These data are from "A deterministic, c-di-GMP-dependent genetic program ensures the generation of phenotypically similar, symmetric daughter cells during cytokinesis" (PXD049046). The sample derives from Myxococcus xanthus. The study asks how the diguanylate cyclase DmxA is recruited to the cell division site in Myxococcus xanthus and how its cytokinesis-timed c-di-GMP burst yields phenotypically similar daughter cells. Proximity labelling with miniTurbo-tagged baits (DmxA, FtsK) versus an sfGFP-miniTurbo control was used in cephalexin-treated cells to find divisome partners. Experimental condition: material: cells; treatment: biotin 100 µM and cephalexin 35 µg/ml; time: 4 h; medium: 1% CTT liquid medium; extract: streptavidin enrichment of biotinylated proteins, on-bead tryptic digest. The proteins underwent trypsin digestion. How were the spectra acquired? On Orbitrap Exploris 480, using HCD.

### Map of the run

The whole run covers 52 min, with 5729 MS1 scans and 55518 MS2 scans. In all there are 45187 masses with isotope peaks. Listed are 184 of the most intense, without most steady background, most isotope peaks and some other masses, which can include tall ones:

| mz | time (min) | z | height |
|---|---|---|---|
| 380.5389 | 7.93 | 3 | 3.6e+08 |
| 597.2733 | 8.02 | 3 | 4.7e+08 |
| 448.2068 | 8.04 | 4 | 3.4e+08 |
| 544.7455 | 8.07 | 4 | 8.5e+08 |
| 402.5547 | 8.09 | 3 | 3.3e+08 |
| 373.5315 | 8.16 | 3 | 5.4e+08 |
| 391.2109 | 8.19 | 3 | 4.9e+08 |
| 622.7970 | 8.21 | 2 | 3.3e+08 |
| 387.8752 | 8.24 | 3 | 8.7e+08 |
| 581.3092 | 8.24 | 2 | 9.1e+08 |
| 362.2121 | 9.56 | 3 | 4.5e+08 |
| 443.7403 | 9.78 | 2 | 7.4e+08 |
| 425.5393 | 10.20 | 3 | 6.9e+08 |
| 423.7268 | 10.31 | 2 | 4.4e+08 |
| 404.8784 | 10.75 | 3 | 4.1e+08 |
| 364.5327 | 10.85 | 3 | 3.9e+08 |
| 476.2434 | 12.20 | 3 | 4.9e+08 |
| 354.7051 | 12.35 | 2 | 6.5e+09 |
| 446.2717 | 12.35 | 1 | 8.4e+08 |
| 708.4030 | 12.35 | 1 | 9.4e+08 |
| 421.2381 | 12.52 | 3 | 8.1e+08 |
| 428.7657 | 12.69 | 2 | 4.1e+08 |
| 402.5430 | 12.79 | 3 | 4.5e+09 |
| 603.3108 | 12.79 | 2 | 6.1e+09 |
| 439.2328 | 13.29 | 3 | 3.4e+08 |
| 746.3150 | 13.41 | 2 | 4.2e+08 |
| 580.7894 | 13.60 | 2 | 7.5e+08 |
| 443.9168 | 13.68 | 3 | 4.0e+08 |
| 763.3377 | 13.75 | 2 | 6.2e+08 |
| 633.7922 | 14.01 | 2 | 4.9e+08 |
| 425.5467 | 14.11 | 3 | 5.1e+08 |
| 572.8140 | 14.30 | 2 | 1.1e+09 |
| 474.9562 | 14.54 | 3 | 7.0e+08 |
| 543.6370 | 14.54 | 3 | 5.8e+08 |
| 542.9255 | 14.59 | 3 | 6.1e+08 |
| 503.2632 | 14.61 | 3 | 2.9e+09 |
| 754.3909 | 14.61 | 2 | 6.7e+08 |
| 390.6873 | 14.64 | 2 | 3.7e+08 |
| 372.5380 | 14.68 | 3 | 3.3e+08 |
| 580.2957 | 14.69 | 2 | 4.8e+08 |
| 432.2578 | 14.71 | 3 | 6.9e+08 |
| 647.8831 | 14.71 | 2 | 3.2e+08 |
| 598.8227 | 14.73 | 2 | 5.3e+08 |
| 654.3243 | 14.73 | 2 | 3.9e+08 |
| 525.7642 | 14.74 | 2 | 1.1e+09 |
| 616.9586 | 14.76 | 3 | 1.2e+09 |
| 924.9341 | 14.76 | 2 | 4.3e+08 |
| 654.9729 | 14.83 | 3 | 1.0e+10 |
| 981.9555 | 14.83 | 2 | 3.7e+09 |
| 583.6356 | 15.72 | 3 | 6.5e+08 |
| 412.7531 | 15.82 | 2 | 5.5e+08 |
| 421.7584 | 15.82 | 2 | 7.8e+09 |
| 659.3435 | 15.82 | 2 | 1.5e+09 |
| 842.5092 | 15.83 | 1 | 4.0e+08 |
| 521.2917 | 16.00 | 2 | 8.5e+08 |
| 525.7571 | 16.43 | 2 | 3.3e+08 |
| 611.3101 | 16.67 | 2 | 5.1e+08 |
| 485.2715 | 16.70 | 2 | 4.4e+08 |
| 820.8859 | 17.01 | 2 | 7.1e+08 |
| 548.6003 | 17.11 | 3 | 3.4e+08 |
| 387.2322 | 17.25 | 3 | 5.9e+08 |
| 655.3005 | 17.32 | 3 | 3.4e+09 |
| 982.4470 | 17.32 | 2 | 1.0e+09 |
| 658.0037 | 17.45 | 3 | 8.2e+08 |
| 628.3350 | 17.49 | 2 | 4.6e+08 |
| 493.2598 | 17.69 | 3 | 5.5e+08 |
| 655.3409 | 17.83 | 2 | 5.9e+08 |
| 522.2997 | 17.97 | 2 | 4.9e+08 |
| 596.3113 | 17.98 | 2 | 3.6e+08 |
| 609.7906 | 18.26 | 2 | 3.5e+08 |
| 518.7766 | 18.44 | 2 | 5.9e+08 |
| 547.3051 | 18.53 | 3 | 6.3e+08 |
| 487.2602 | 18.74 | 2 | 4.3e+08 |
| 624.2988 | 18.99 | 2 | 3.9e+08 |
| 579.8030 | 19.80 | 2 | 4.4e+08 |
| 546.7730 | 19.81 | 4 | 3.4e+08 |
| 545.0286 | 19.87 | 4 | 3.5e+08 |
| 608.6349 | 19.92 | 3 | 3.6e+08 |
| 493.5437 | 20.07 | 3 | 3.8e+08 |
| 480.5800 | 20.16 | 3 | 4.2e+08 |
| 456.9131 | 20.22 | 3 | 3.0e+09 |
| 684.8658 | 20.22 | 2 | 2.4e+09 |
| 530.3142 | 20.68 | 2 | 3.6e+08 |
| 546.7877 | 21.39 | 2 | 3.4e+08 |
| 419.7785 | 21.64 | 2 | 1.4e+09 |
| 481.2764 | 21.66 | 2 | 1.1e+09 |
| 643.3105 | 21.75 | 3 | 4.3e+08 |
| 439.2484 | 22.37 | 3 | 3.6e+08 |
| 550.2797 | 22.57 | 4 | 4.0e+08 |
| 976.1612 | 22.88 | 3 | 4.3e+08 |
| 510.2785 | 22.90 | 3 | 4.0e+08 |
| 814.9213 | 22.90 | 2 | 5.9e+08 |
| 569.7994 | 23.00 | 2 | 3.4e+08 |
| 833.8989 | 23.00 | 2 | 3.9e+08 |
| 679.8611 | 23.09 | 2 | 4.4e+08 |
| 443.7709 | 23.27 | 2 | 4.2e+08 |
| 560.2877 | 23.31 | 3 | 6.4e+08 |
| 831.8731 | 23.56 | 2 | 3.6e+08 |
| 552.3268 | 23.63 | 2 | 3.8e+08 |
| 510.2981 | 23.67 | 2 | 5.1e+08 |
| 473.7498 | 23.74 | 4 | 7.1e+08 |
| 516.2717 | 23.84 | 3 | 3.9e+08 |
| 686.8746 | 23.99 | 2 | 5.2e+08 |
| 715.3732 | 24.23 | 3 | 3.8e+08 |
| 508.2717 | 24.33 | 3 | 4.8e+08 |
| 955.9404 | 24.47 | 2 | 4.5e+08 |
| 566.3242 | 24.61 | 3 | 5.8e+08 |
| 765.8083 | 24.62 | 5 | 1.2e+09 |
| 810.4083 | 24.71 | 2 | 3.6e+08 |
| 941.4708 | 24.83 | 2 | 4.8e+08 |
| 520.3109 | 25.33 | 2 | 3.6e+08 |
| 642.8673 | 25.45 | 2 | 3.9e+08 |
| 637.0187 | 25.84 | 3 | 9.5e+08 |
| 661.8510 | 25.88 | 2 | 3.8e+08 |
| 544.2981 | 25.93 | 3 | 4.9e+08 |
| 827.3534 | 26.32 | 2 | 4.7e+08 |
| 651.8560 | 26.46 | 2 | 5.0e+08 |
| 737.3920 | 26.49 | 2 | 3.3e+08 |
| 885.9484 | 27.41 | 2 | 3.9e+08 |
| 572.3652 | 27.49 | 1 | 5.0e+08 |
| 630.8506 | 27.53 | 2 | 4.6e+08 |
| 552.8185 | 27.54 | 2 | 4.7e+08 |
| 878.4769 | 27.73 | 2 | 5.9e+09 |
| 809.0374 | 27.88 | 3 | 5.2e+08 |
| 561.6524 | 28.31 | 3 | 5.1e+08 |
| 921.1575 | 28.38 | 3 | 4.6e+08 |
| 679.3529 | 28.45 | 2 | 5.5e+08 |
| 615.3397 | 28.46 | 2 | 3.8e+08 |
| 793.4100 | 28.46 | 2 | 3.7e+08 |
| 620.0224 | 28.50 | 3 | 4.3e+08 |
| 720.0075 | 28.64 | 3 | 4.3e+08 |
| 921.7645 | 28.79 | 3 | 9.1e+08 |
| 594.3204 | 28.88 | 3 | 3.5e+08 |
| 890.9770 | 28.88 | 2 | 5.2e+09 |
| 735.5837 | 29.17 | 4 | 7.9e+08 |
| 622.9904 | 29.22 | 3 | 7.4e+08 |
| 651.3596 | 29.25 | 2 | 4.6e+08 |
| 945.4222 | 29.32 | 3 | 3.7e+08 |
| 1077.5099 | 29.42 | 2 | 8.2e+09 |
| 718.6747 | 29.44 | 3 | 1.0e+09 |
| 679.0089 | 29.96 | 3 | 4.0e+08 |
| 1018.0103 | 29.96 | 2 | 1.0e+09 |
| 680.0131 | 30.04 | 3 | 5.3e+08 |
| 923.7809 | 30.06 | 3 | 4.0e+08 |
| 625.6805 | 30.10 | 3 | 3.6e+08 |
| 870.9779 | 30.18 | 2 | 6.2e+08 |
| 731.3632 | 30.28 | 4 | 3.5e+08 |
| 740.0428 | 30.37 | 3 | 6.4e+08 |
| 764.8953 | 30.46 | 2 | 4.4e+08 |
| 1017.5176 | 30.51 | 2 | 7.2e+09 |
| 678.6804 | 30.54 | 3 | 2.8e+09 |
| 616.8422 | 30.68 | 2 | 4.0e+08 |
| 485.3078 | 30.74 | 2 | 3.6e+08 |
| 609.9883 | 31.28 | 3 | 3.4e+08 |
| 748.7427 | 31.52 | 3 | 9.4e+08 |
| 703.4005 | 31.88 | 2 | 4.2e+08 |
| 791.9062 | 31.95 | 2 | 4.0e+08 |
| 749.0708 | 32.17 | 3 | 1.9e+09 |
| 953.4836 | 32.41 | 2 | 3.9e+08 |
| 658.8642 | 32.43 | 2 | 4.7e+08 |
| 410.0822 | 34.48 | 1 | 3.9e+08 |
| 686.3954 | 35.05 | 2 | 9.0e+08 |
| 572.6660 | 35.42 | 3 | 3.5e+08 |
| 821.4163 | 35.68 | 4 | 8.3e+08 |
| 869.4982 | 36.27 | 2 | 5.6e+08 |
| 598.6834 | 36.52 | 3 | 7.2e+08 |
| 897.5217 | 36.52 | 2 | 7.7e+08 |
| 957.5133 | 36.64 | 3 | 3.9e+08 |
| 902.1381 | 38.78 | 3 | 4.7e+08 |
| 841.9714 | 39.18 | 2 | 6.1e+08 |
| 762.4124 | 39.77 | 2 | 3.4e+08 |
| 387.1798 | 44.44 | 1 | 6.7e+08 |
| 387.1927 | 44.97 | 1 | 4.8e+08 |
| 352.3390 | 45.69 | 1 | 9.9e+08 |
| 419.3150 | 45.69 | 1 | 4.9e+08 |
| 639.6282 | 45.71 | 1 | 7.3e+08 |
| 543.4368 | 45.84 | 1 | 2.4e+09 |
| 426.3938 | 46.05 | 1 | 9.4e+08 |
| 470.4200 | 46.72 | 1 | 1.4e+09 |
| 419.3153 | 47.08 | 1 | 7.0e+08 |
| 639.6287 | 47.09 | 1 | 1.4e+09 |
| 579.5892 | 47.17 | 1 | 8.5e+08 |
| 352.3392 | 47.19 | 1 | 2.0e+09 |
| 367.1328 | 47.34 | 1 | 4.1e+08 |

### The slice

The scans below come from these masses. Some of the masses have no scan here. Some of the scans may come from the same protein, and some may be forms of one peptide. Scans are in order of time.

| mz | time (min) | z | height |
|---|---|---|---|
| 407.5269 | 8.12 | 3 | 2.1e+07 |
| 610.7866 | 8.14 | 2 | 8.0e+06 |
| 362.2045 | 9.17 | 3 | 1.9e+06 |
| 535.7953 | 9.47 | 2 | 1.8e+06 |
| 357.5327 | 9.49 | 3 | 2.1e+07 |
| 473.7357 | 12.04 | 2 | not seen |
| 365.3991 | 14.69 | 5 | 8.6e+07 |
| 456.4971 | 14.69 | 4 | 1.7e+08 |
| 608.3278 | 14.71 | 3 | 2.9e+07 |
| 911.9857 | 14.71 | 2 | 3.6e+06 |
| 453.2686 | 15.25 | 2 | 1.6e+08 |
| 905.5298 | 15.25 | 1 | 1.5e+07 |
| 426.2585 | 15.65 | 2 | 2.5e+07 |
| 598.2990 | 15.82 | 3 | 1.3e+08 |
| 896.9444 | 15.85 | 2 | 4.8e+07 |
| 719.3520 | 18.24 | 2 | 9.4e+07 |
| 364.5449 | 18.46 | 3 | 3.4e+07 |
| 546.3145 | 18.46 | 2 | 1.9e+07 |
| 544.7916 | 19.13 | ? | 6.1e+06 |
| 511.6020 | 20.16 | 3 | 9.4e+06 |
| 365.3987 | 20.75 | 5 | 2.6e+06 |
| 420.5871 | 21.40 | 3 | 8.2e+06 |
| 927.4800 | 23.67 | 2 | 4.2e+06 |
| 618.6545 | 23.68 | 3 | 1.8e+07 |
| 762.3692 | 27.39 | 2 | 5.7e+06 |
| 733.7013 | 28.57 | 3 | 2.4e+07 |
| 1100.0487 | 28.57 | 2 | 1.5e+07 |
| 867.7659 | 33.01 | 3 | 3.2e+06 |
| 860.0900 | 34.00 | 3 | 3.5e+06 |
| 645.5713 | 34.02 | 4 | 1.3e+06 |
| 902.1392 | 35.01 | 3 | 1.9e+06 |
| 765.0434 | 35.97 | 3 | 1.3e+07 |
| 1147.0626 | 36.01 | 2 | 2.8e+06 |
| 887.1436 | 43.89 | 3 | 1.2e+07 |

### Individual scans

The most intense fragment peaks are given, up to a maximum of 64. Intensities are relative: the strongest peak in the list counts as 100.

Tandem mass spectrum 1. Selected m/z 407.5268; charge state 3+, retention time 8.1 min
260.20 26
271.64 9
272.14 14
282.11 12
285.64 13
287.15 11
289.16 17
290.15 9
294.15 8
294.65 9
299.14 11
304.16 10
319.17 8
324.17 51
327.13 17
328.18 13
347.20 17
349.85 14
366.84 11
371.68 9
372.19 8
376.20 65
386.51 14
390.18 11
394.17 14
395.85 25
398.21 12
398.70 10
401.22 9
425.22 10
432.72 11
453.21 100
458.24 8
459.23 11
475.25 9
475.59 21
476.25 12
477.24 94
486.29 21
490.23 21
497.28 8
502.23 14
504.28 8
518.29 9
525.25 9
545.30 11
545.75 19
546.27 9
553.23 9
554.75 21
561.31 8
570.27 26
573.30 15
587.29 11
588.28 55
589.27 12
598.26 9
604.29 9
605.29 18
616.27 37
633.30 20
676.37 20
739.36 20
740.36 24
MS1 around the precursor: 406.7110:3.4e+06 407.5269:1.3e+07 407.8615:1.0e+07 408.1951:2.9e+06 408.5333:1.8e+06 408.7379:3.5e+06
Peak labels:
| m/z | ion |
|---|---|
| 289.16 | y2 |
| 376.20 | y3 |
| 477.24 | y4 |
| 324.17 | b3 |
| 453.21 | b4 |
| 616.27 | b5 |
| 272.14 | y2-NH3 |
| 459.23 | y4-H2O |
| 587.29 | y5-H2O |
| 588.28 | y5-NH3 |
| 294.15 | y5-H2O++ |
| 294.65 | y5-NH3++ |
| 490.23 | y8-NH3++ |
| 598.26 | b5-H2O |
| 425.22 | a4 |
Best candidate: SHVEYQTSNR
Chance of being right: 99%
From: Elongation factor Tu 2 (tuf2, Q1D776) (or a close relative)

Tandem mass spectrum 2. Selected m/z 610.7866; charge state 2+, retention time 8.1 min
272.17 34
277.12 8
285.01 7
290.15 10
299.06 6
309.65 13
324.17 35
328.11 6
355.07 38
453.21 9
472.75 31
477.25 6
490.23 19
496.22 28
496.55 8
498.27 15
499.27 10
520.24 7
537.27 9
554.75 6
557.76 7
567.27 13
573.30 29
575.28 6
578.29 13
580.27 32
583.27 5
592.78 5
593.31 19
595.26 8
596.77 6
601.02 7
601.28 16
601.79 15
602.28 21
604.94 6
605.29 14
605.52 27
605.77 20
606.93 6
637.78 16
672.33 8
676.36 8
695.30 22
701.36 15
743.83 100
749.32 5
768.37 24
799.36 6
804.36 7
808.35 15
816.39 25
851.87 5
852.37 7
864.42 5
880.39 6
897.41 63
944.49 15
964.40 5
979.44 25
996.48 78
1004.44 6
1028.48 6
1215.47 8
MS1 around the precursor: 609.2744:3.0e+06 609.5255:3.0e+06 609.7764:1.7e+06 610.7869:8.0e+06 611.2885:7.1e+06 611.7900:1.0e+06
Peak labels:
| m/z | ion |
|---|---|
| 768.37 | y6 |
| 897.41 | y7 |
| 996.48 | y8 |
| 567.27 | y9++ |
| 324.17 | b3 |
| 453.21 | b4 |
| 979.44 | y8-NH3 |
| 490.23 | y8-NH3++ |
| 601.79 | parent-H2O++ |
| 602.28 | parent-NH3++ |
| 520.24 | int VEYQ |
Best candidate: SHVEYQTSNR
Chance of being right: 99%
From: Elongation factor Tu 2 (tuf2, Q1D776) (or a close relative)

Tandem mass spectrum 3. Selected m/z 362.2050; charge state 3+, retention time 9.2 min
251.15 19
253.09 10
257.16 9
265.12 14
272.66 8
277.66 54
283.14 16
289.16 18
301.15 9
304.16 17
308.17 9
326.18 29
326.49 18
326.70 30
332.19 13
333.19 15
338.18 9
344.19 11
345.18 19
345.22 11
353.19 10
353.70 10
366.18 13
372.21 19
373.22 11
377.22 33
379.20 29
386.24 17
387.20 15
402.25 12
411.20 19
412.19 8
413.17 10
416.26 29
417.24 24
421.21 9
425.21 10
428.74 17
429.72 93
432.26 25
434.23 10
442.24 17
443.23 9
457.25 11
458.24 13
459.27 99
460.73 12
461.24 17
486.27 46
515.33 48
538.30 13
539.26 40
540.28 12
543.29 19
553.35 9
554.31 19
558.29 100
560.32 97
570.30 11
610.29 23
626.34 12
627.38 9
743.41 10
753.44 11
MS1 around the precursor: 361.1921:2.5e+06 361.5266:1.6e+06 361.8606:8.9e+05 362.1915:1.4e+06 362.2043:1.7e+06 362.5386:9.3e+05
Peak labels:
| m/z | ion |
|---|---|
| 332.19 | y3 |
| 461.24 | y4 |
| 558.29 | y5 |
| 743.41 | y7 |
| 372.21 | y7++ |
| 429.72 | y8++ |
| 486.27 | y9++ |
| 443.23 | y4-H2O |
| 540.28 | y5-H2O |
| 421.21 | y8-NH3++ |
| 301.15 | int DGK |
| 412.19 | int PEAN |
Best candidate: LLDGKPEANK
Chance of being right: 99%
From: Superoxide dismutase (sodB, Q1D2Y6)

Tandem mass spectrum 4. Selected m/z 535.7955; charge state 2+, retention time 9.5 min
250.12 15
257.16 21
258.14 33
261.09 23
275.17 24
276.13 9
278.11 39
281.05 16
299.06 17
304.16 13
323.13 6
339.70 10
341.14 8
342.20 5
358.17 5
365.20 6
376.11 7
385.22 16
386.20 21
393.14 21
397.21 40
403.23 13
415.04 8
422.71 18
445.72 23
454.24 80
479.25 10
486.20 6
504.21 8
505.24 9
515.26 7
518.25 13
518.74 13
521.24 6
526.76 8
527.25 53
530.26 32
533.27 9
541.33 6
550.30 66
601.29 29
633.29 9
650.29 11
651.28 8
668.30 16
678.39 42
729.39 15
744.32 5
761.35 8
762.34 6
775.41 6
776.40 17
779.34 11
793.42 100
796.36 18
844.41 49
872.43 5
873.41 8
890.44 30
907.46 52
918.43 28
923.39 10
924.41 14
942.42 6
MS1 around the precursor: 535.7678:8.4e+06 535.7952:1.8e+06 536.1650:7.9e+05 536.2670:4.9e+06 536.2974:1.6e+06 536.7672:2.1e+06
Peak labels:
| m/z | ion |
|---|---|
| 304.16 | y2 |
| 530.26 | y4 |
| 601.29 | y5 |
| 729.39 | y6 |
| 365.20 | y6++ |
| 844.41 | y7 |
| 422.71 | y7++ |
| 479.25 | y8++ |
| 342.20 | b3 |
| 541.33 | b5 |
Best candidate: LIDKAPEER
Chance of being right: 90%
From: Elongation factor Tu 2 (tuf2, Q1D776) (or a close relative)

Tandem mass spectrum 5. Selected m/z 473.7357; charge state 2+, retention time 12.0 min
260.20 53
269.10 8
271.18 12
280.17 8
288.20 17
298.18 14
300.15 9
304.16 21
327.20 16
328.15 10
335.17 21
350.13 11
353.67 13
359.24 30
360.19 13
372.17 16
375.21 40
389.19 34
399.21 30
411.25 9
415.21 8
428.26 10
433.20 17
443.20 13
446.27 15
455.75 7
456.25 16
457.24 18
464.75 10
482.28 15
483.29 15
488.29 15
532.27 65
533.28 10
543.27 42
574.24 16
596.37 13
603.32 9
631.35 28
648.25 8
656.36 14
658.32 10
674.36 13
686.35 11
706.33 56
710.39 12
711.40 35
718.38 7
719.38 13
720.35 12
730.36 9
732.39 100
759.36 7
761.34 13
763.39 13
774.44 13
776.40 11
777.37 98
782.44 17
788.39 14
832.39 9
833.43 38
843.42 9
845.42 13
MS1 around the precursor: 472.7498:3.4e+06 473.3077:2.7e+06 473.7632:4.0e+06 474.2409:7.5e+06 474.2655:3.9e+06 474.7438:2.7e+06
Peak labels:
| m/z | ion |
|---|---|
| 375.21 | y3 |
| 488.29 | y4 |
| 603.32 | y5 |
| 674.36 | y6 |
| 788.39 | y7 |
| 845.42 | y8 |
Best candidate: TGNADLPMK
Chance of being right: 90%
From: Superoxide dismutase (sodB, Q1D2Y6)
Likely interfering peptide: YADLAVHR (2+), giving b3 350.13, y3 411.25, y4 482.28, y6 710.39

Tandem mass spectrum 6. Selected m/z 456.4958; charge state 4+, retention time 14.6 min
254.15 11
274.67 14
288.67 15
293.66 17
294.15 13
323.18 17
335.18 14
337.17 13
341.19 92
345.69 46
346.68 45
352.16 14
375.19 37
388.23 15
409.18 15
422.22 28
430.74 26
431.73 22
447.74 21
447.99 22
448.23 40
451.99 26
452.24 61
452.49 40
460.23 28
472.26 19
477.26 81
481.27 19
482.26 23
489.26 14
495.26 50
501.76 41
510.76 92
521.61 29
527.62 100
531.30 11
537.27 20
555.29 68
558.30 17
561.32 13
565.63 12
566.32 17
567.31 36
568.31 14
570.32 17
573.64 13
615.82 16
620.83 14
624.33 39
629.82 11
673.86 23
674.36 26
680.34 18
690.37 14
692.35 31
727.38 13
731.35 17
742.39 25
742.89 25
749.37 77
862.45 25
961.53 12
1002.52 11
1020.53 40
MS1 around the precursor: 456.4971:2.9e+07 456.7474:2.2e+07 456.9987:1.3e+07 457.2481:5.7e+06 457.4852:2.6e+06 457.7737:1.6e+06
Peak labels:
| m/z | ion |
|---|---|
| 341.19 | y3 |
| 555.29 | y5 |
| 692.35 | y6 |
| 346.68 | y6++ |
| 749.37 | y7 |
| 375.19 | y7++ |
| 862.45 | y8 |
| 431.73 | y8++ |
| 482.26 | y9++ |
| 1020.53 | y10 |
| 510.76 | y10++ |
| 567.31 | y11++ |
| 624.33 | y12++ |
| 673.86 | y13++ |
| 742.39 | y14++ |
| 495.26 | y14+++ |
| 527.62 | y15+++ |
| 570.32 | y16+++ |
| 477.26 | b4 |
| 288.67 | b5++ |
| 690.37 | b6 |
| 345.69 | b6++ |
| 430.74 | b8++ |
| 961.53 | b9 |
| 481.27 | b9++ |
| 566.32 | b11++ |
| 323.18 | y3-H2O |
| 537.27 | y5-H2O |
| 731.35 | y7-H2O |
| 1002.52 | y10-H2O |
| 501.76 | y10-H2O++ |
| 615.82 | y12-NH3++ |
| 460.23 | b4-NH3 |
| 337.17 | b6-NH3++ |
| 422.22 | b8-NH3++ |
| 472.26 | b9-H2O++ |
| 451.99 | parent-H2O++++ |
| 452.24 | parent-NH3++++ |
| 294.15 | int GHV |
| 352.16 | int HVD |
| 409.18 | int GHVD |
| 448.23 | int PHVN |
| 561.32 | int PHVNI |
| 452.49 | parent-NH3++++ isotope |
| 742.89 | y14++ isotope |
Best candidate: NKPHVNIGTIGHVDHGK
Chance of being right: 99%
From: Elongation factor Tu 2 (tuf2, Q1D776) (or a close relative)

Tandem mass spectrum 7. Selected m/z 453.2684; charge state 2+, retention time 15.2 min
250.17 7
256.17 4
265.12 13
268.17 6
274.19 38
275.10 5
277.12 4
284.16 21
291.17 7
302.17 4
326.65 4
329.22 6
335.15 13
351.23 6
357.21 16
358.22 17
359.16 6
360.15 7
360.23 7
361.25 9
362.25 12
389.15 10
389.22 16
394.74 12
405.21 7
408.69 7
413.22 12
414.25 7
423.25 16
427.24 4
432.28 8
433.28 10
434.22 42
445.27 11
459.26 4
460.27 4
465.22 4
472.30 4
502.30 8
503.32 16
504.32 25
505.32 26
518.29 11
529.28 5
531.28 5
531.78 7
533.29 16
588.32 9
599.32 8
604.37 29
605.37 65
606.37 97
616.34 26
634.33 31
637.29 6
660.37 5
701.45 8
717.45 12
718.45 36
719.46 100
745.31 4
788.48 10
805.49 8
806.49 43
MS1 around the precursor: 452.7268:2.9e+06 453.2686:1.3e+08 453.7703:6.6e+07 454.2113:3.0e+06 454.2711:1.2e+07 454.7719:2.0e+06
Peak labels:
| m/z | ion |
|---|---|
| 361.25 | y3 |
| 432.28 | y4 |
| 503.32 | y5 |
| 604.37 | y6 |
| 717.45 | y7 |
| 302.17 | b3 |
| 284.16 | b3-H2O |
Best candidate: TSLTAAITK
Chance of being right: 90%
From: Elongation factor Tu 2 (tuf2, Q1D776) (or a close relative)

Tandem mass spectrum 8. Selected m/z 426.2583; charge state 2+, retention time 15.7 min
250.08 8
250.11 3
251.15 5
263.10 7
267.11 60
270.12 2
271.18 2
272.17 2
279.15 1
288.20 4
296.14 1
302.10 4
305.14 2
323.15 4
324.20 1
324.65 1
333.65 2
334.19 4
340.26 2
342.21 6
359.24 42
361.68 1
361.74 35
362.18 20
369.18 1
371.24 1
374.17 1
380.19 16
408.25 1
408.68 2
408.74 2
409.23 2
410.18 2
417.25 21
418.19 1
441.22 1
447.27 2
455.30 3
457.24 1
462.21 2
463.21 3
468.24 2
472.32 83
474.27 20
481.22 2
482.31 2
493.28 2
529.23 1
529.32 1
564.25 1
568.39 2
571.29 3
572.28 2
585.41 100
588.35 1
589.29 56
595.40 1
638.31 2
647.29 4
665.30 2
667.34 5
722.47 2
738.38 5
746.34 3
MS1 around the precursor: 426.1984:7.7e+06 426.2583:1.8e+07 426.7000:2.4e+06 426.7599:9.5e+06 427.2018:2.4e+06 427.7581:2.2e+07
Peak labels:
| m/z | ion |
|---|---|
| 359.24 | y3 |
| 472.32 | y4 |
| 585.41 | y5 |
| 722.47 | y6 |
| 361.74 | y6++ |
| 267.11 | b2 |
| 380.19 | b3 |
| 493.28 | b4 |
| 342.21 | y3-NH3 |
| 455.30 | y4-NH3 |
| 568.39 | y5-NH3 |
| 362.18 | b3-H2O |
| 588.35 | b5-H2O |
| 417.25 | parent-H2O++ |
| 251.15 | int HI |
| 340.26 | int ILL |
Best candidate: EHILLAR
Chance of being right: 95%
From: Elongation factor Tu 2 (tuf2, Q1D776) (or a close relative)

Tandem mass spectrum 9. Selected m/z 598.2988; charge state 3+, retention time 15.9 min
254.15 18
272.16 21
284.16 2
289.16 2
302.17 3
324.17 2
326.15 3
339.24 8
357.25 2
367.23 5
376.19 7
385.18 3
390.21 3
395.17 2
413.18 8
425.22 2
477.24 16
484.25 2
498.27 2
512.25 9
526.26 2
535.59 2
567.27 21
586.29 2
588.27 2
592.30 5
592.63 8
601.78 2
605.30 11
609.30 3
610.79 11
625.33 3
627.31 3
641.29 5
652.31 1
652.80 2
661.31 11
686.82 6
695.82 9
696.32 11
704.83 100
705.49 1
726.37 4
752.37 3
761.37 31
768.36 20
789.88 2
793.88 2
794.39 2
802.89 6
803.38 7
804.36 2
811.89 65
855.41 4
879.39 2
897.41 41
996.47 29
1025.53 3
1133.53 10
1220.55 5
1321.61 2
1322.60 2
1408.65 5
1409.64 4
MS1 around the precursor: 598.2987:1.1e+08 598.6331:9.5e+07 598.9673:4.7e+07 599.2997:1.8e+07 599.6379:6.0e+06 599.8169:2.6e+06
Against scan 2, the neutral mass is about 572.32 Da heavier. Shared peaks include scan 2's y6, y7, y8 and y9++. Shifted by that mass: scan 2's b4 to 1025.53 (b10 here).
Peak labels:
| m/z | ion |
|---|---|
| 289.16 | y2 |
| 376.19 | y3 |
| 477.24 | y4 |
| 605.30 | y5 |
| 768.36 | y6 |
| 897.41 | y7 |
| 996.47 | y8 |
| 1133.53 | y9 |
| 567.27 | y9++ |
| 1220.55 | y10 |
| 610.79 | y10++ |
| 1321.61 | y11 |
| 661.31 | y11++ |
| 1408.65 | y12 |
| 704.83 | y12++ |
| 761.37 | y13++ |
| 811.89 | y14++ |
| 272.16 | b3 |
| 1025.53 | b10 |
| 588.27 | y5-NH3 |
| 879.39 | y7-H2O |
| 601.78 | y10-H2O++ |
| 652.80 | y11-NH3++ |
| 695.82 | y12-H2O++ |
| 696.32 | y12-NH3++ |
| 752.37 | y13-H2O++ |
| 802.89 | y14-H2O++ |
| 803.38 | y14-NH3++ |
| 254.15 | b3-H2O |
| 367.23 | b4-H2O |
| 390.21 | b8-H2O++ |
| 592.30 | parent-H2O+++ |
| 284.16 | int TIS-H2O |
| 302.17 | int TIS |
| 324.17 | int SHV |
| 326.15 | int TSH |
| 413.18 | int STSH |
| 425.22 | int TSHV |
| 592.63 | parent-H2O+++ isotope |
Best candidate: GITISTSHVEYQTSNR
Chance of being right: 99%
From: Elongation factor Tu 2 (tuf2, Q1D776) (or a close relative)

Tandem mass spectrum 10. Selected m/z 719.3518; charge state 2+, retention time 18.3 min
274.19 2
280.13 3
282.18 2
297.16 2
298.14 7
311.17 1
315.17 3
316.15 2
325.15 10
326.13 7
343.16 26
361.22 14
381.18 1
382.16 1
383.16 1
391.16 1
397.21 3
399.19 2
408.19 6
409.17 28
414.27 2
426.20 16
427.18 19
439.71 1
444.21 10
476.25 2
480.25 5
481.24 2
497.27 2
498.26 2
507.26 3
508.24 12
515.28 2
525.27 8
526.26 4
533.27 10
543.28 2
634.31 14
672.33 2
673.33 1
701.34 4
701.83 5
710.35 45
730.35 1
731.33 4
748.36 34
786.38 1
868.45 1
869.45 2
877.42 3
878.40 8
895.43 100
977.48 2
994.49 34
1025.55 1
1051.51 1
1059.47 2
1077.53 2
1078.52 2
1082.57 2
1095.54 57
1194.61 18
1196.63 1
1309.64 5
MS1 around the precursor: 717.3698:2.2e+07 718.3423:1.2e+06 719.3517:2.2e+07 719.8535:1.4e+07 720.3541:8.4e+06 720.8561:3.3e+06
Peak labels:
| m/z | ion |
|---|---|
| 274.19 | y2 |
| 361.22 | y3 |
| 476.25 | y4 |
| 533.27 | y5 |
| 634.31 | y6 |
| 748.36 | y7 |
| 895.43 | y8 |
| 994.49 | y9 |
| 1095.54 | y10 |
| 1194.61 | y11 |
| 1309.64 | y12 |
| 343.16 | b3 |
| 444.21 | b4 |
| 543.28 | b5 |
| 730.35 | y7-H2O |
| 731.33 | y7-NH3 |
| 877.42 | y8-H2O |
| 878.40 | y8-NH3 |
| 439.71 | y8-NH3++ |
| 977.48 | y9-NH3 |
| 1077.53 | y10-H2O |
| 1078.52 | y10-NH3 |
| 325.15 | b3-H2O |
| 326.13 | b3-NH3 |
| 426.20 | b4-H2O |
| 427.18 | b4-NH3 |
| 525.27 | b5-H2O |
| 672.33 | b6-H2O |
| 673.33 | b6-NH3 |
| 786.38 | b7-H2O |
| 1059.47 | b10-H2O |
| 315.17 | a3 |
| 515.28 | a5 |
| 710.35 | parent-H2O++ |
| 298.14 | int DVT-H2O |
| 316.15 | int DVT |
Best candidate: QDVTVFNTGDSVR
Chance of being right: 99%
From: Large ribosomal subunit protein bL19 (rplS, Q1D6I1)

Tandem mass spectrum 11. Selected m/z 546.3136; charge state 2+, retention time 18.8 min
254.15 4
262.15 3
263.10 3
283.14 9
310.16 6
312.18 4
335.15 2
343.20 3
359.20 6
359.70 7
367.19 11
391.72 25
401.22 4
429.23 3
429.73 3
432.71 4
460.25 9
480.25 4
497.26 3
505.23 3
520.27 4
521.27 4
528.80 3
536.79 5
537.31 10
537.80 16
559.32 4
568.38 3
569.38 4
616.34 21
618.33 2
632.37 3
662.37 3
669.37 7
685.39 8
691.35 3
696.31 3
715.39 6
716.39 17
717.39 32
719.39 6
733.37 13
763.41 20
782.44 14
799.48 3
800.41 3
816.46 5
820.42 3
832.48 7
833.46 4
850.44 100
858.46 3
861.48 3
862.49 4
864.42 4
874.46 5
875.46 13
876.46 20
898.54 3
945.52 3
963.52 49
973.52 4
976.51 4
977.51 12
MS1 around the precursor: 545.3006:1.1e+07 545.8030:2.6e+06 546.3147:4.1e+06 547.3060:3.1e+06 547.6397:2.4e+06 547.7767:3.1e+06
Peak labels:
| m/z | ion |
|---|---|
| 460.25 | y4 |
| 559.32 | y5 |
| 616.34 | y6 |
| 763.41 | y7 |
| 850.44 | y8 |
| 963.52 | y9 |
| 632.37 | b6 |
| 945.52 | y9-H2O |
| 537.31 | parent-H2O++ |
| 537.80 | parent-NH3++ |
Best candidate: KLSFGVGVER
Chance of being right: 99%
From: Large ribosomal subunit protein bL19 (rplS, Q1D6I1)

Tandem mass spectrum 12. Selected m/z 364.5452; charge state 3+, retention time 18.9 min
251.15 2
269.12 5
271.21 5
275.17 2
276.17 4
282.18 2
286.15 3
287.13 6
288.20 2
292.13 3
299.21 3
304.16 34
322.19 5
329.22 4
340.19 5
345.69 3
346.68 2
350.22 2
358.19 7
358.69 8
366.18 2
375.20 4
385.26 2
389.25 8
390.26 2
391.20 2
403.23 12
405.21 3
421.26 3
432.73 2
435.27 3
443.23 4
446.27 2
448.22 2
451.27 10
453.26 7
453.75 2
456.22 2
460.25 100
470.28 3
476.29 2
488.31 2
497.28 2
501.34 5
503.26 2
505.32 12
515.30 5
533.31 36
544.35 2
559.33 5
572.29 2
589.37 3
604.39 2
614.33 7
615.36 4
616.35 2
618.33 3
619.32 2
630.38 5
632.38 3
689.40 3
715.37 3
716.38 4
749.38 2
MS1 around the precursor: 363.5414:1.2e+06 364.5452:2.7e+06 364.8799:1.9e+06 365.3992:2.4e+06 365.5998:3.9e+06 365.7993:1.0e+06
The same neutral mass as scan 11, at another charge and at about the same time. Recurring here: scan 11's b6, y4 and y6.
Peak labels:
| m/z | ion |
|---|---|
| 304.16 | y2 |
| 403.23 | y3 |
| 460.25 | y4 |
| 616.35 | y6 |
| 329.22 | b3 |
| 476.29 | b4 |
| 533.31 | b5 |
| 632.38 | b6 |
| 689.40 | b7 |
| 286.15 | y2-H2O |
| 287.13 | y2-NH3 |
| 443.23 | y4-NH3 |
| 515.30 | b5-H2O |
| 505.32 | a5 |
| 604.39 | a6 |
| 292.13 | int SFG |
| 391.20 | int SFGV |
| 405.21 | int LSFG |
Best candidate: KLSFGVGVER
Chance of being right: 99%
From: Large ribosomal subunit protein bL19 (rplS, Q1D6I1)

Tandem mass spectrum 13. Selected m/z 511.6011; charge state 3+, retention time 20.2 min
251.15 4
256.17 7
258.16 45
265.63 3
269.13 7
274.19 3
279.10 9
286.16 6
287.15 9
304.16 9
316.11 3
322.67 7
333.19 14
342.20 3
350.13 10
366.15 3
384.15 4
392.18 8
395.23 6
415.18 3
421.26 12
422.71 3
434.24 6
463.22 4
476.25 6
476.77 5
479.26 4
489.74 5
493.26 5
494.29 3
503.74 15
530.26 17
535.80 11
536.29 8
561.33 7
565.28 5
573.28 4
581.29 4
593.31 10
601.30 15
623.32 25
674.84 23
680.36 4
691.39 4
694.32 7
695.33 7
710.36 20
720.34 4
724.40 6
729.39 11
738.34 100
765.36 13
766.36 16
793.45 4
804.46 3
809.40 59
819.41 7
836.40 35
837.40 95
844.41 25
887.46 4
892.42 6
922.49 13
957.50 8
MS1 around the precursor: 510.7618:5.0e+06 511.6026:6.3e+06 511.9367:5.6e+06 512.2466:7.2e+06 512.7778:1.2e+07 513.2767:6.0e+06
Compared with scan 4, the neutral mass is about 462.21 Da heavier. The peaks in common include scan 4's y2, y4, y5, y6, y7, y7++ and y8++.
Peak labels:
| m/z | ion |
|---|---|
| 304.16 | y2 |
| 530.26 | y4 |
| 265.63 | y4++ |
| 601.30 | y5 |
| 729.39 | y6 |
| 844.41 | y7 |
| 422.71 | y7++ |
| 957.50 | y8 |
| 479.26 | y8++ |
| 535.80 | y9++ |
| 593.31 | y10++ |
| 674.84 | y11++ |
| 710.36 | y12++ |
| 463.22 | b4 |
| 342.20 | int DLI |
| 350.13 | int AYD |
| 392.18 | int YDL |
Best candidate: LAYDLIDKAPEER
Chance of being right: 99%
From: Elongation factor Tu 2 (tuf2, Q1D776) (or a close relative)

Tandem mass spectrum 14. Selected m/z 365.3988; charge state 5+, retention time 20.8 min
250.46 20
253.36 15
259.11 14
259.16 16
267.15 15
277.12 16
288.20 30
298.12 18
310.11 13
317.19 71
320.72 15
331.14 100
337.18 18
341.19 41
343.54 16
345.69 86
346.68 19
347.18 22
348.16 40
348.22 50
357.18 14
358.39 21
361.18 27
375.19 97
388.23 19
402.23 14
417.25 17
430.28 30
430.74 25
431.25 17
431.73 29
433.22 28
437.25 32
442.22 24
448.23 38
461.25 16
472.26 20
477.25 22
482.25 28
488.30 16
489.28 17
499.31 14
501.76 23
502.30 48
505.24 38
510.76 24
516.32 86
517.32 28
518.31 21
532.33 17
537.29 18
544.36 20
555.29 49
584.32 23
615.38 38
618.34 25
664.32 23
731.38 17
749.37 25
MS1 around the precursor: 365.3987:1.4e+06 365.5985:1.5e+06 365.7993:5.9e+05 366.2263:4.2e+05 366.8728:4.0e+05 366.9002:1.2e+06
The same neutral mass as scan 6, in a different charge state, but 6 min later. The peaks in common include scan 6's y3, y5, y6++, y7, y7++, y8++, y9++ and y10++.
Peak labels:
| m/z | ion |
|---|---|
| 341.19 | y3 |
| 555.29 | y5 |
| 346.68 | y6++ |
| 749.37 | y7 |
| 375.19 | y7++ |
| 250.46 | y7+++ |
| 431.73 | y8++ |
| 482.25 | y9++ |
| 510.76 | y10++ |
| 477.25 | b4 |
| 345.69 | b6++ |
| 402.23 | b7++ |
| 430.74 | b8++ |
| 501.76 | y10-H2O++ |
| 472.26 | b9-H2O++ |
| 310.11 | int DHG |
| 448.23 | int PHVN |
Best candidate: NKPHVNIGTIGHVDHGK
Chance of being right: 99%
From: Elongation factor Tu 2 (tuf2, Q1D776) (or a close relative)

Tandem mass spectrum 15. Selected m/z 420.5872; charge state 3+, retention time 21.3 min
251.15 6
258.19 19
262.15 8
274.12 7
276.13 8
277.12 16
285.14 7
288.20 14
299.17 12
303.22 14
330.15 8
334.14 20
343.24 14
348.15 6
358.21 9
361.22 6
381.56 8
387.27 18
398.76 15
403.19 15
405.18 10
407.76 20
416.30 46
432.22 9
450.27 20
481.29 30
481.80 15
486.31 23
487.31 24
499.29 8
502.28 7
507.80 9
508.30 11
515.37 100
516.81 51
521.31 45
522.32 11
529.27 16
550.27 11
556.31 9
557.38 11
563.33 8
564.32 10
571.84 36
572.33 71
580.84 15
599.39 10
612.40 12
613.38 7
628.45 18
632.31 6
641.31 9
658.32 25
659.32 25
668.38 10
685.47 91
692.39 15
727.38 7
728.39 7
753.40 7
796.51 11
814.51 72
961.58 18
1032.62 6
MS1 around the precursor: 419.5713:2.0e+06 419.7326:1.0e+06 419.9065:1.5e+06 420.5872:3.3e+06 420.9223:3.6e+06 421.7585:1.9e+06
Peak labels:
| m/z | ion |
|---|---|
| 303.22 | y2 |
| 416.30 | y3 |
| 515.37 | y4 |
| 258.19 | y4++ |
| 628.45 | y5 |
| 685.47 | y6 |
| 343.24 | y6++ |
| 814.51 | y7 |
| 407.76 | y7++ |
| 961.58 | y8 |
| 481.29 | y8++ |
| 1032.62 | y9 |
| 516.81 | y9++ |
| 580.84 | y10++ |
| 299.17 | b3 |
| 796.51 | y7-H2O |
| 398.76 | y7-H2O++ |
| 508.30 | y9-NH3++ |
| 571.84 | y10-H2O++ |
| 572.33 | y10-NH3++ |
| 727.38 | b7-H2O |
| 277.12 | int FE |
| 330.15 | int AFE-H2O |
| 334.14 | int FEG |
| 348.15 | int AFE |
| 405.18 | int AFEG |
Best candidate: VQAFEGIVIRK
Chance of being right: 99%
From: Large ribosomal subunit protein bL19 (rplS, Q1D6I1)

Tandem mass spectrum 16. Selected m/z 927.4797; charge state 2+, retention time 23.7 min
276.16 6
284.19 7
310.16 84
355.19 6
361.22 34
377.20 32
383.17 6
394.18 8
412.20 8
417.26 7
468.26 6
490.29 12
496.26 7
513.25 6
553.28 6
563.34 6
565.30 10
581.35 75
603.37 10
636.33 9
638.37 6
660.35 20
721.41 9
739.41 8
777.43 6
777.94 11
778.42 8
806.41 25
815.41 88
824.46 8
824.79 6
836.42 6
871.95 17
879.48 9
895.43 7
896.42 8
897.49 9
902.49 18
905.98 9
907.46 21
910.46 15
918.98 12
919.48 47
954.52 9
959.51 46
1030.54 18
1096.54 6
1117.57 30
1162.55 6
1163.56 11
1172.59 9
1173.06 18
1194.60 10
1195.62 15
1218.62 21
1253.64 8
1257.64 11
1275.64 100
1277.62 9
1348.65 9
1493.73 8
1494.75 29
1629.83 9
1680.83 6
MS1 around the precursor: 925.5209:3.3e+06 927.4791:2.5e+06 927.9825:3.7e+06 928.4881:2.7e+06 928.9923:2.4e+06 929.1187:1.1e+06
Against scan 10, the neutral mass is about 416.26 Da heavier. Recurring here: that scan's y3, y8 and y11.
Peak labels:
| m/z | ion |
|---|---|
| 361.22 | y3 |
| 895.43 | y8 |
| 1194.60 | y11 |
| 417.26 | b3 |
| 660.35 | b5 |
| 1493.73 | b13 |
Best candidate: FLRQDVTVFNTGDSVR
Chance of being right: 90%
From: Large ribosomal subunit protein bL19 (rplS, Q1D6I1)

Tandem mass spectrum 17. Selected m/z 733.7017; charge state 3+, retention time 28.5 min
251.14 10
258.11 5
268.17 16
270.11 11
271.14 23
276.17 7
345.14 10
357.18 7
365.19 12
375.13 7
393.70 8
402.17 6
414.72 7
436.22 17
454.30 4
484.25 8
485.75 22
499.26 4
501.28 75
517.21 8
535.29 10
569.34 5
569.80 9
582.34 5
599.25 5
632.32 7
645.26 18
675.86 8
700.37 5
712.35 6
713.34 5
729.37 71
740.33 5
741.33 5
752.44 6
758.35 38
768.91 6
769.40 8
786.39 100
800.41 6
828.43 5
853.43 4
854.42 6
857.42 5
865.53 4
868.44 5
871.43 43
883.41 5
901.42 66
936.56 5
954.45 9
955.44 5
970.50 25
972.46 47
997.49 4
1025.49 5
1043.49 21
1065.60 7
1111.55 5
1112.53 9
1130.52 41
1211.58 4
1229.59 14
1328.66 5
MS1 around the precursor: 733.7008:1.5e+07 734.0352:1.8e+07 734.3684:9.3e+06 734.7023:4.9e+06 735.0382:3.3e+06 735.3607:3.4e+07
Peak labels:
| m/z | ion |
|---|---|
| 276.17 | y2 |
| 501.28 | y4 |
| 251.14 | y4++ |
| 632.32 | y5 |
| 729.37 | y6 |
| 365.19 | y6++ |
| 786.39 | y7 |
| 393.70 | y7++ |
| 901.42 | y8 |
| 972.46 | y9 |
| 1043.49 | y10 |
| 1130.52 | y11 |
| 1229.59 | y12 |
| 1328.66 | y13 |
| 271.14 | b3 |
| 517.21 | b5 |
| 645.26 | b7 |
| 758.35 | b8 |
| 871.43 | b9 |
| 970.50 | b10 |
| 484.25 | y4-NH3 |
| 712.35 | y6-NH3 |
| 883.41 | y8-H2O |
| 954.45 | y9-H2O |
| 1025.49 | y10-H2O |
| 1211.58 | y12-H2O |
| 768.91 | y15-H2O++ |
| 740.33 | b8-H2O |
| 741.33 | b8-NH3 |
| 853.43 | b9-H2O |
| 258.11 | int AAD |
| 270.11 | int DGP |
| 345.14 | int SAAD |
| 357.18 | int DGAI |
| 375.13 | int QMD |
Best candidate: AAQMDGAILVVSAADGPMPQTR
Chance of being right: 99%
From: Elongation factor Tu 2 (tuf2, Q1D776) (or a close relative)

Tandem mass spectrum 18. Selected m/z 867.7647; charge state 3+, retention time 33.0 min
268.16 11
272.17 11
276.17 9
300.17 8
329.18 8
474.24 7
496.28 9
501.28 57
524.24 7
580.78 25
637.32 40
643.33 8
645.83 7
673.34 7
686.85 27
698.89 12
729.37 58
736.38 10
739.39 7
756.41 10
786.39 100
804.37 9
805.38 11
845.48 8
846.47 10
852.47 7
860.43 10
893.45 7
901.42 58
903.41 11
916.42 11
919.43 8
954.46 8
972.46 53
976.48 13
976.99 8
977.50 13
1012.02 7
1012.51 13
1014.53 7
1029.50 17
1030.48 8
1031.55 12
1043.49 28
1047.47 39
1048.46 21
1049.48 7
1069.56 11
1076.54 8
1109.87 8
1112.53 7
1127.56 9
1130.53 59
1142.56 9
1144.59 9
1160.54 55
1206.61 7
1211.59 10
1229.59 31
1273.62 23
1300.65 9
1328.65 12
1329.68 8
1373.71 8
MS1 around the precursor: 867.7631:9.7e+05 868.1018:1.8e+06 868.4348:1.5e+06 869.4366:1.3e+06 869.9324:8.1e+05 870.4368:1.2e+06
Relative to scan 17, this peptide measures about 402.19 Da heavier. The peaks in common include scan 17's y6, y7, y8, y9, y10, y11, y12 and y13. Shifted by that mass: scan 17's b3 to 673.34 (b7 here), b7 to 1047.47 (b11 here), b8 to 1160.54 (b12 here), b9 to 1273.62 (b13 here).
Peak labels:
| m/z | ion |
|---|---|
| 276.17 | y2 |
| 501.28 | y4 |
| 729.37 | y6 |
| 786.39 | y7 |
| 901.42 | y8 |
| 972.46 | y9 |
| 1043.49 | y10 |
| 1130.53 | y11 |
| 1229.59 | y12 |
| 1328.65 | y13 |
| 474.24 | b5 |
| 673.34 | b7 |
| 804.37 | b8 |
| 1047.47 | b11 |
| 1160.54 | b12 |
| 1273.62 | b13 |
| 954.46 | y9-H2O |
| 1112.53 | y11-H2O |
| 1211.59 | y12-H2O |
| 329.18 | int VSAA |
Best candidate: MITGAAQMDGAILVVSAADGPMPQTR
Chance of being right: 99%
From: Elongation factor Tu 2 (tuf2, Q1D776) (or a close relative)

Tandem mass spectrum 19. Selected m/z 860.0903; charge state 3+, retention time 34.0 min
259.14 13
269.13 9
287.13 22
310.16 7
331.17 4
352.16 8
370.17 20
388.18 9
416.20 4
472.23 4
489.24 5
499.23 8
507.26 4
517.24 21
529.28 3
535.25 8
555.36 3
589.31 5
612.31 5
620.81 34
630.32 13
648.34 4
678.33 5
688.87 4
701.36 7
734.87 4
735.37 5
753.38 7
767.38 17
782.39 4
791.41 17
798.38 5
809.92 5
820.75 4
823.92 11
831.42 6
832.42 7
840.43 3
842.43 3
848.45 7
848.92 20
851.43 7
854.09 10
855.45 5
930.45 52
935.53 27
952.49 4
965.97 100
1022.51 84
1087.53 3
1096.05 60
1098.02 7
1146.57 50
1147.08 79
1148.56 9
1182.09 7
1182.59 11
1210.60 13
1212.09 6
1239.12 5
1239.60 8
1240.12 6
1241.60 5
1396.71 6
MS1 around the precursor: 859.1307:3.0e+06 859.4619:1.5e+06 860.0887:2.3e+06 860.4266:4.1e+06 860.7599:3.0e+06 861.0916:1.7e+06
Peak labels:
| m/z | ion |
|---|---|
| 589.31 | y4 |
| 620.81 | y8++ |
| 678.33 | y9++ |
| 734.87 | y10++ |
| 791.41 | y11++ |
| 848.92 | y12++ |
| 930.45 | y13++ |
| 965.97 | y14++ |
| 1022.51 | y15++ |
| 1096.05 | y16++ |
| 1146.57 | y17++ |
| 1182.09 | y18++ |
| 1210.60 | y19++ |
| 1239.12 | y20++ |
| 287.13 | b4 |
| 388.18 | b5 |
| 535.25 | b6 |
| 648.34 | b7 |
| 798.38 | y6-NH3 |
| 782.39 | y11-H2O++ |
| 1087.53 | y16-NH3++ |
| 269.13 | b4-H2O |
| 370.17 | b5-H2O |
| 517.24 | b6-H2O |
| 630.32 | b7-H2O |
| 701.36 | b8-H2O |
| 259.14 | a4 |
| 507.26 | a6 |
| 854.09 | parent-H2O+++ |
| 735.37 | y10++ isotope |
| 1147.08 | y17++ isotope |
| 1182.59 | y18++ isotope |
Best candidate: TGGATFLAYDLIDK(bio)APEERER
Chance of being right: 85%
Also possible: other (prob. 15%)
From: Elongation factor Tu 2 (tuf2, Q1D776) (or a close relative)

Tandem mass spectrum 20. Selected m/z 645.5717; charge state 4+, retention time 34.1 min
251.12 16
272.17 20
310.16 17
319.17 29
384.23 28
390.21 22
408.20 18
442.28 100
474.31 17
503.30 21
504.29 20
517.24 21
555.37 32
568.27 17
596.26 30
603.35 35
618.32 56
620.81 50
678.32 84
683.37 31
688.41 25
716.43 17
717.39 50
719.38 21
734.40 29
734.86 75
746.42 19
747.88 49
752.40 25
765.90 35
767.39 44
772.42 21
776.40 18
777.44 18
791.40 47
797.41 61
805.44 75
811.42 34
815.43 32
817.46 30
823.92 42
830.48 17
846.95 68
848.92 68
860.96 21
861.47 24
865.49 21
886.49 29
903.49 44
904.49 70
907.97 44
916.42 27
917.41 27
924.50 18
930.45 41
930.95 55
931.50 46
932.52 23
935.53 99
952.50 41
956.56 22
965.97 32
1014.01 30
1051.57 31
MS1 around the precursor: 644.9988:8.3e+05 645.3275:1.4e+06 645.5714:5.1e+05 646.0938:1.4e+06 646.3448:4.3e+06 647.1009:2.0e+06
Peak labels:
| m/z | ion |
|---|---|
| 408.20 | y6++ |
| 620.81 | y8++ |
| 678.32 | y9++ |
| 734.86 | y10++ |
| 791.40 | y11++ |
| 848.92 | y12++ |
| 930.45 | y13++ |
| 965.97 | y14++ |
| 719.38 | b8 |
| 930.95 | b16++ |
| 1014.01 | y15-NH3++ |
| 517.24 | b6-H2O |
Best candidate: TGGATFLAYDLIDK(bio)APEERER via the M+1 peak
Chance of being right: 40%
Also possible: other (prob. 60%)
From: Elongation factor Tu 2 (tuf2, Q1D776) (or a close relative), if the peptide is right

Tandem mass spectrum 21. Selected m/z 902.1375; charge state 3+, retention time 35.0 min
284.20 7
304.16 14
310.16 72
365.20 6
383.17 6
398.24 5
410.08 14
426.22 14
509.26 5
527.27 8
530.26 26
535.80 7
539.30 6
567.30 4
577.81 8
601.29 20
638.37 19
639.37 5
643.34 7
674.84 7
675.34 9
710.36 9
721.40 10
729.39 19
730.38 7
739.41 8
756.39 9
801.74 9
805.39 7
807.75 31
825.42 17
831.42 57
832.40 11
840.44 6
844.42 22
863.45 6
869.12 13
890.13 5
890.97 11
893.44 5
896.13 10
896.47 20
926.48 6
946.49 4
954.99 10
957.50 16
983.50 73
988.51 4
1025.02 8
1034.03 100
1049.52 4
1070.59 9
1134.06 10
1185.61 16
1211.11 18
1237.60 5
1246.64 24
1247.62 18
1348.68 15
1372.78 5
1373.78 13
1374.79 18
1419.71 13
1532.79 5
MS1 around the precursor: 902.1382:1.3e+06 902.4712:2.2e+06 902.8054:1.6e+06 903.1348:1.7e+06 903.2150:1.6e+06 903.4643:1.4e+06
Compared with scan 13, the neutral mass is about 1171.61 Da heavier. Recurring here: scan 13's y4, y5, y6, y7, y8, y9++, y11++ and y12++.
Peak labels:
| m/z | ion |
|---|---|
| 304.16 | y2 |
| 530.26 | y4 |
| 601.29 | y5 |
| 729.39 | y6 |
| 365.20 | y6++ |
| 844.42 | y7 |
| 957.50 | y8 |
| 1070.59 | y9 |
| 535.80 | y9++ |
| 1185.61 | y10 |
| 1348.68 | y11 |
| 674.84 | y11++ |
| 1419.71 | y12 |
| 710.36 | y12++ |
| 1532.79 | y13 |
| 840.44 | y14++ |
| 890.97 | y15++ |
| 926.48 | y16++ |
| 954.99 | y17++ |
| 983.50 | y18++ |
| 1034.03 | y19++ |
| 1211.11 | y20++ |
| 1246.64 | y21++ |
| 869.12 | y22+++ |
| 284.20 | b3 |
| 638.37 | b4 |
| 739.41 | b5 |
| 643.34 | b11++ |
| 988.51 | b17++ |
| 831.42 | y14-H2O++ |
| 946.49 | y17-NH3++ |
| 1025.02 | y19-H2O++ |
| 1237.60 | y21-H2O++ |
| 721.40 | b5-H2O |
| 577.81 | b10-H2O++ |
| 896.13 | parent-H2O+++ |
| 896.47 | parent-NH3+++ |
| 426.22 | int AK(bio) |
| 527.27 | int AK(bio)T |
| 675.34 | y11++ isotope |
Best candidate: VLAK(bio)TGGATFLAYDLIDKAPEER
Chance of being right: 90%
From: Elongation factor Tu 2 (tuf2, Q1D776) (or a close relative)

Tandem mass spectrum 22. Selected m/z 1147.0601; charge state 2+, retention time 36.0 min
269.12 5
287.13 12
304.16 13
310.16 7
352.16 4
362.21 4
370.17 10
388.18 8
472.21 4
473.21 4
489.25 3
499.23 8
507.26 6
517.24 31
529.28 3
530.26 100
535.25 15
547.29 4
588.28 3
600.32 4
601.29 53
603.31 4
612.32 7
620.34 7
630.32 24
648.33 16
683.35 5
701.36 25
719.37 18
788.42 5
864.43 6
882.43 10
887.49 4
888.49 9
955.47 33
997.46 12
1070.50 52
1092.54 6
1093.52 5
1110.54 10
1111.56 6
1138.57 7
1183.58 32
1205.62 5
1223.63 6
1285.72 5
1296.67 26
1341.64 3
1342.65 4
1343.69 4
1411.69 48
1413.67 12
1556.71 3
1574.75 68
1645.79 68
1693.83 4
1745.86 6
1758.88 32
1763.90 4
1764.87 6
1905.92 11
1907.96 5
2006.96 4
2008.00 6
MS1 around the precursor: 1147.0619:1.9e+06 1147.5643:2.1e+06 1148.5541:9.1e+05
Compared with scan 19, the neutral mass is about 285.14 Da lighter. The peaks in common include that scan's b4, b5, b6 and b7. Moved by the same mass: that scan's y4 to 304.16 (y2 here).
Peak labels:
| m/z | ion |
|---|---|
| 304.16 | y2 |
| 530.26 | y4 |
| 601.29 | y5 |
| 955.47 | y6 |
| 1070.50 | y7 |
| 1183.58 | y8 |
| 1296.67 | y9 |
| 1411.69 | y10 |
| 1574.75 | y11 |
| 1645.79 | y12 |
| 1758.88 | y13 |
| 1905.92 | y14 |
| 287.13 | b4 |
| 388.18 | b5 |
| 535.25 | b6 |
| 648.33 | b7 |
| 719.37 | b8 |
| 882.43 | b9 |
| 997.46 | b10 |
| 1110.54 | b11 |
| 1223.63 | b12 |
| 269.12 | b4-H2O |
| 370.17 | b5-H2O |
| 517.24 | b6-H2O |
| 630.32 | b7-H2O |
| 701.36 | b8-H2O |
| 864.43 | b9-H2O |
| 1092.54 | b11-H2O |
| 1205.62 | b12-H2O |
| 1745.86 | b15-H2O |
| 507.26 | a6 |
| 620.34 | a7 |
| 362.21 | int TFL |
Best candidate: TGGATFLAYDLIDK(bio)APEER
Chance of being right: 90%
From: Elongation factor Tu 2 (tuf2, Q1D776) (or a close relative)

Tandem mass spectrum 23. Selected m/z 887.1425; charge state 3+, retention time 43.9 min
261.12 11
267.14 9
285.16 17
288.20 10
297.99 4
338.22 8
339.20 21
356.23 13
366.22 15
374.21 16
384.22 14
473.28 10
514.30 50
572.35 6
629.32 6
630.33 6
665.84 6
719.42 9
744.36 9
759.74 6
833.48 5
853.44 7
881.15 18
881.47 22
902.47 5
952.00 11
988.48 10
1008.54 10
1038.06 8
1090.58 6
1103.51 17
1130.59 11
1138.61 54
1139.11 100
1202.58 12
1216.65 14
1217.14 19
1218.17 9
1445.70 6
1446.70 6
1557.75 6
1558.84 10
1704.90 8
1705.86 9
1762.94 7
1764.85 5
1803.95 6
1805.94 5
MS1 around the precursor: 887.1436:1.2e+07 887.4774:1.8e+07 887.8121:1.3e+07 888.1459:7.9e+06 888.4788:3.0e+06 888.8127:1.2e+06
Peak labels:
| m/z | ion |
|---|---|
| 288.20 | y2 |
| 514.30 | y4 |
| 629.32 | y5 |
| 744.36 | y6 |
| 988.48 | y8 |
| 1103.51 | y9 |
| 1202.58 | y10 |
| 665.84 | y11++ |
| 1803.95 | y15 |
| 902.47 | y15++ |
| 952.00 | y16++ |
| 1008.54 | y17++ |
| 1138.61 | y19++ |
| 1216.65 | y21++ |
| 285.16 | b3 |
| 384.22 | b4 |
| 267.14 | b3-H2O |
| 366.22 | b4-H2O |
| 356.23 | a4 |
| 881.15 | parent-H2O+++ |
| 881.47 | parent-NH3+++ |
| 261.12 | int PY |
| 374.21 | int PYI |
| 473.28 | int VPYI |
| 572.35 | int PYIVV |
| 719.42 | int PYIVVF |
| 1139.11 | y19++ isotope |
Best candidate: QVGVPYIVVFLNKVDMLDDPELR
Chance of being right: 99%
From: Elongation factor Tu 2 (tuf2, Q1D776) (or a close relative)

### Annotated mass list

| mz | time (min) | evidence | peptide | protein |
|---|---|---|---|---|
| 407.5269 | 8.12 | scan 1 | SHVEYQTSNR | tuf2 (or a close relative) |
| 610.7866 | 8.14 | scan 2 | SHVEYQTSNR | tuf2 (or a close relative) |
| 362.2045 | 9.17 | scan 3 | LLDGKPEANK | sodB |
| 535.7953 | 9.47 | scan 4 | LIDKAPEER | tuf2 (or a close relative) |
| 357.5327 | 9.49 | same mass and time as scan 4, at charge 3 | LIDKAPEER | tuf2 (or a close relative) |
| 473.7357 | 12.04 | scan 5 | TGNADLPMK | sodB |
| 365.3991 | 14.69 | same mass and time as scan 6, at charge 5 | NKPHVNIGTIGHVDHGK | tuf2 (or a close relative) |
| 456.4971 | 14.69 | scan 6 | NKPHVNIGTIGHVDHGK | tuf2 (or a close relative) |
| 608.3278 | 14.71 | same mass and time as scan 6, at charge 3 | NKPHVNIGTIGHVDHGK | tuf2 (or a close relative) |
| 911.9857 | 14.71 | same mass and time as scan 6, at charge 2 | NKPHVNIGTIGHVDHGK | tuf2 (or a close relative) |
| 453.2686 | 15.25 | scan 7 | TSLTAAITK | tuf2 (or a close relative) |
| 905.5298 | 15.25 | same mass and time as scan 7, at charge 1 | TSLTAAITK | tuf2 (or a close relative) |
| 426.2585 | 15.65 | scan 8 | EHILLAR | tuf2 (or a close relative) |
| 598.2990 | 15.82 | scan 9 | GITISTSHVEYQTSNR | tuf2 (or a close relative) |
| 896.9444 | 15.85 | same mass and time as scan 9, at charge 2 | GITISTSHVEYQTSNR | tuf2 (or a close relative) |
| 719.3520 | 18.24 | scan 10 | QDVTVFNTGDSVR | rplS |
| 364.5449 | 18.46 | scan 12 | KLSFGVGVER | rplS |
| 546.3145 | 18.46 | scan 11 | KLSFGVGVER | rplS |
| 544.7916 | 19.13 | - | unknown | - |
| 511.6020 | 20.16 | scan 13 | LAYDLIDKAPEER | tuf2 (or a close relative) |
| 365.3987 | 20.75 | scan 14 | NKPHVNIGTIGHVDHGK | tuf2 (or a close relative) |
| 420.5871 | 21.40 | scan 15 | VQAFEGIVIRK | rplS |
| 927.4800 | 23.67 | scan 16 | FLRQDVTVFNTGDSVR | rplS |
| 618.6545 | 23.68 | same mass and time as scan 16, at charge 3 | FLRQDVTVFNTGDSVR | rplS |
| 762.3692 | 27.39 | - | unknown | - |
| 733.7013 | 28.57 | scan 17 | AAQMDGAILVVSAADGPMPQTR | tuf2 (or a close relative) |
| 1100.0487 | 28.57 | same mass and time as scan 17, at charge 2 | AAQMDGAILVVSAADGPMPQTR | tuf2 (or a close relative) |
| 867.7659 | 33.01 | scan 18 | MITGAAQMDGAILVVSAADGPMPQTR | tuf2 (or a close relative) |
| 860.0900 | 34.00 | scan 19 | TGGATFLAYDLIDK(bio)APEERER | tuf2 (or a close relative) |
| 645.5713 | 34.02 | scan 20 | TGGATFLAYDLIDK(bio)APEERER via the M+1 peak (only a guess) | tuf2 (or a close relative), if the peptide is right |
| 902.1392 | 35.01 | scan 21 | VLAK(bio)TGGATFLAYDLIDKAPEER | tuf2 (or a close relative) |
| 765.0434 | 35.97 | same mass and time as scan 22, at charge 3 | TGGATFLAYDLIDK(bio)APEER | tuf2 (or a close relative) |
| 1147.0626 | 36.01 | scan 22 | TGGATFLAYDLIDK(bio)APEER | tuf2 (or a close relative) |
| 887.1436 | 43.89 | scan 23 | QVGVPYIVVFLNKVDMLDDPELR | tuf2 (or a close relative) |

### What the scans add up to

- Scans 1, 2, 4, 6, 7, 8, 9, 13, 14, 17, 18, 19, 21, 22 and 23: 13 peptides of Elongation factor Tu 2 (tuf2, Q1D776). These scans cover residues 9-75 and 92-147 of its 396 residues. Each could also come from a close relative. Scan 20 may belong here too.
- Scans 3 and 5: 2 peptides of Superoxide dismutase (sodB, Q1D2Y6). These scans cover residues 42-51 and 138-146 of its 193 residues.
- Scans 10, 11, 12, 15 and 16: 4 peptides of Large ribosomal subunit protein bL19 (rplS, Q1D6I1). These scans cover residues 13-28, 41-51 and 64-73 of its 127 residues.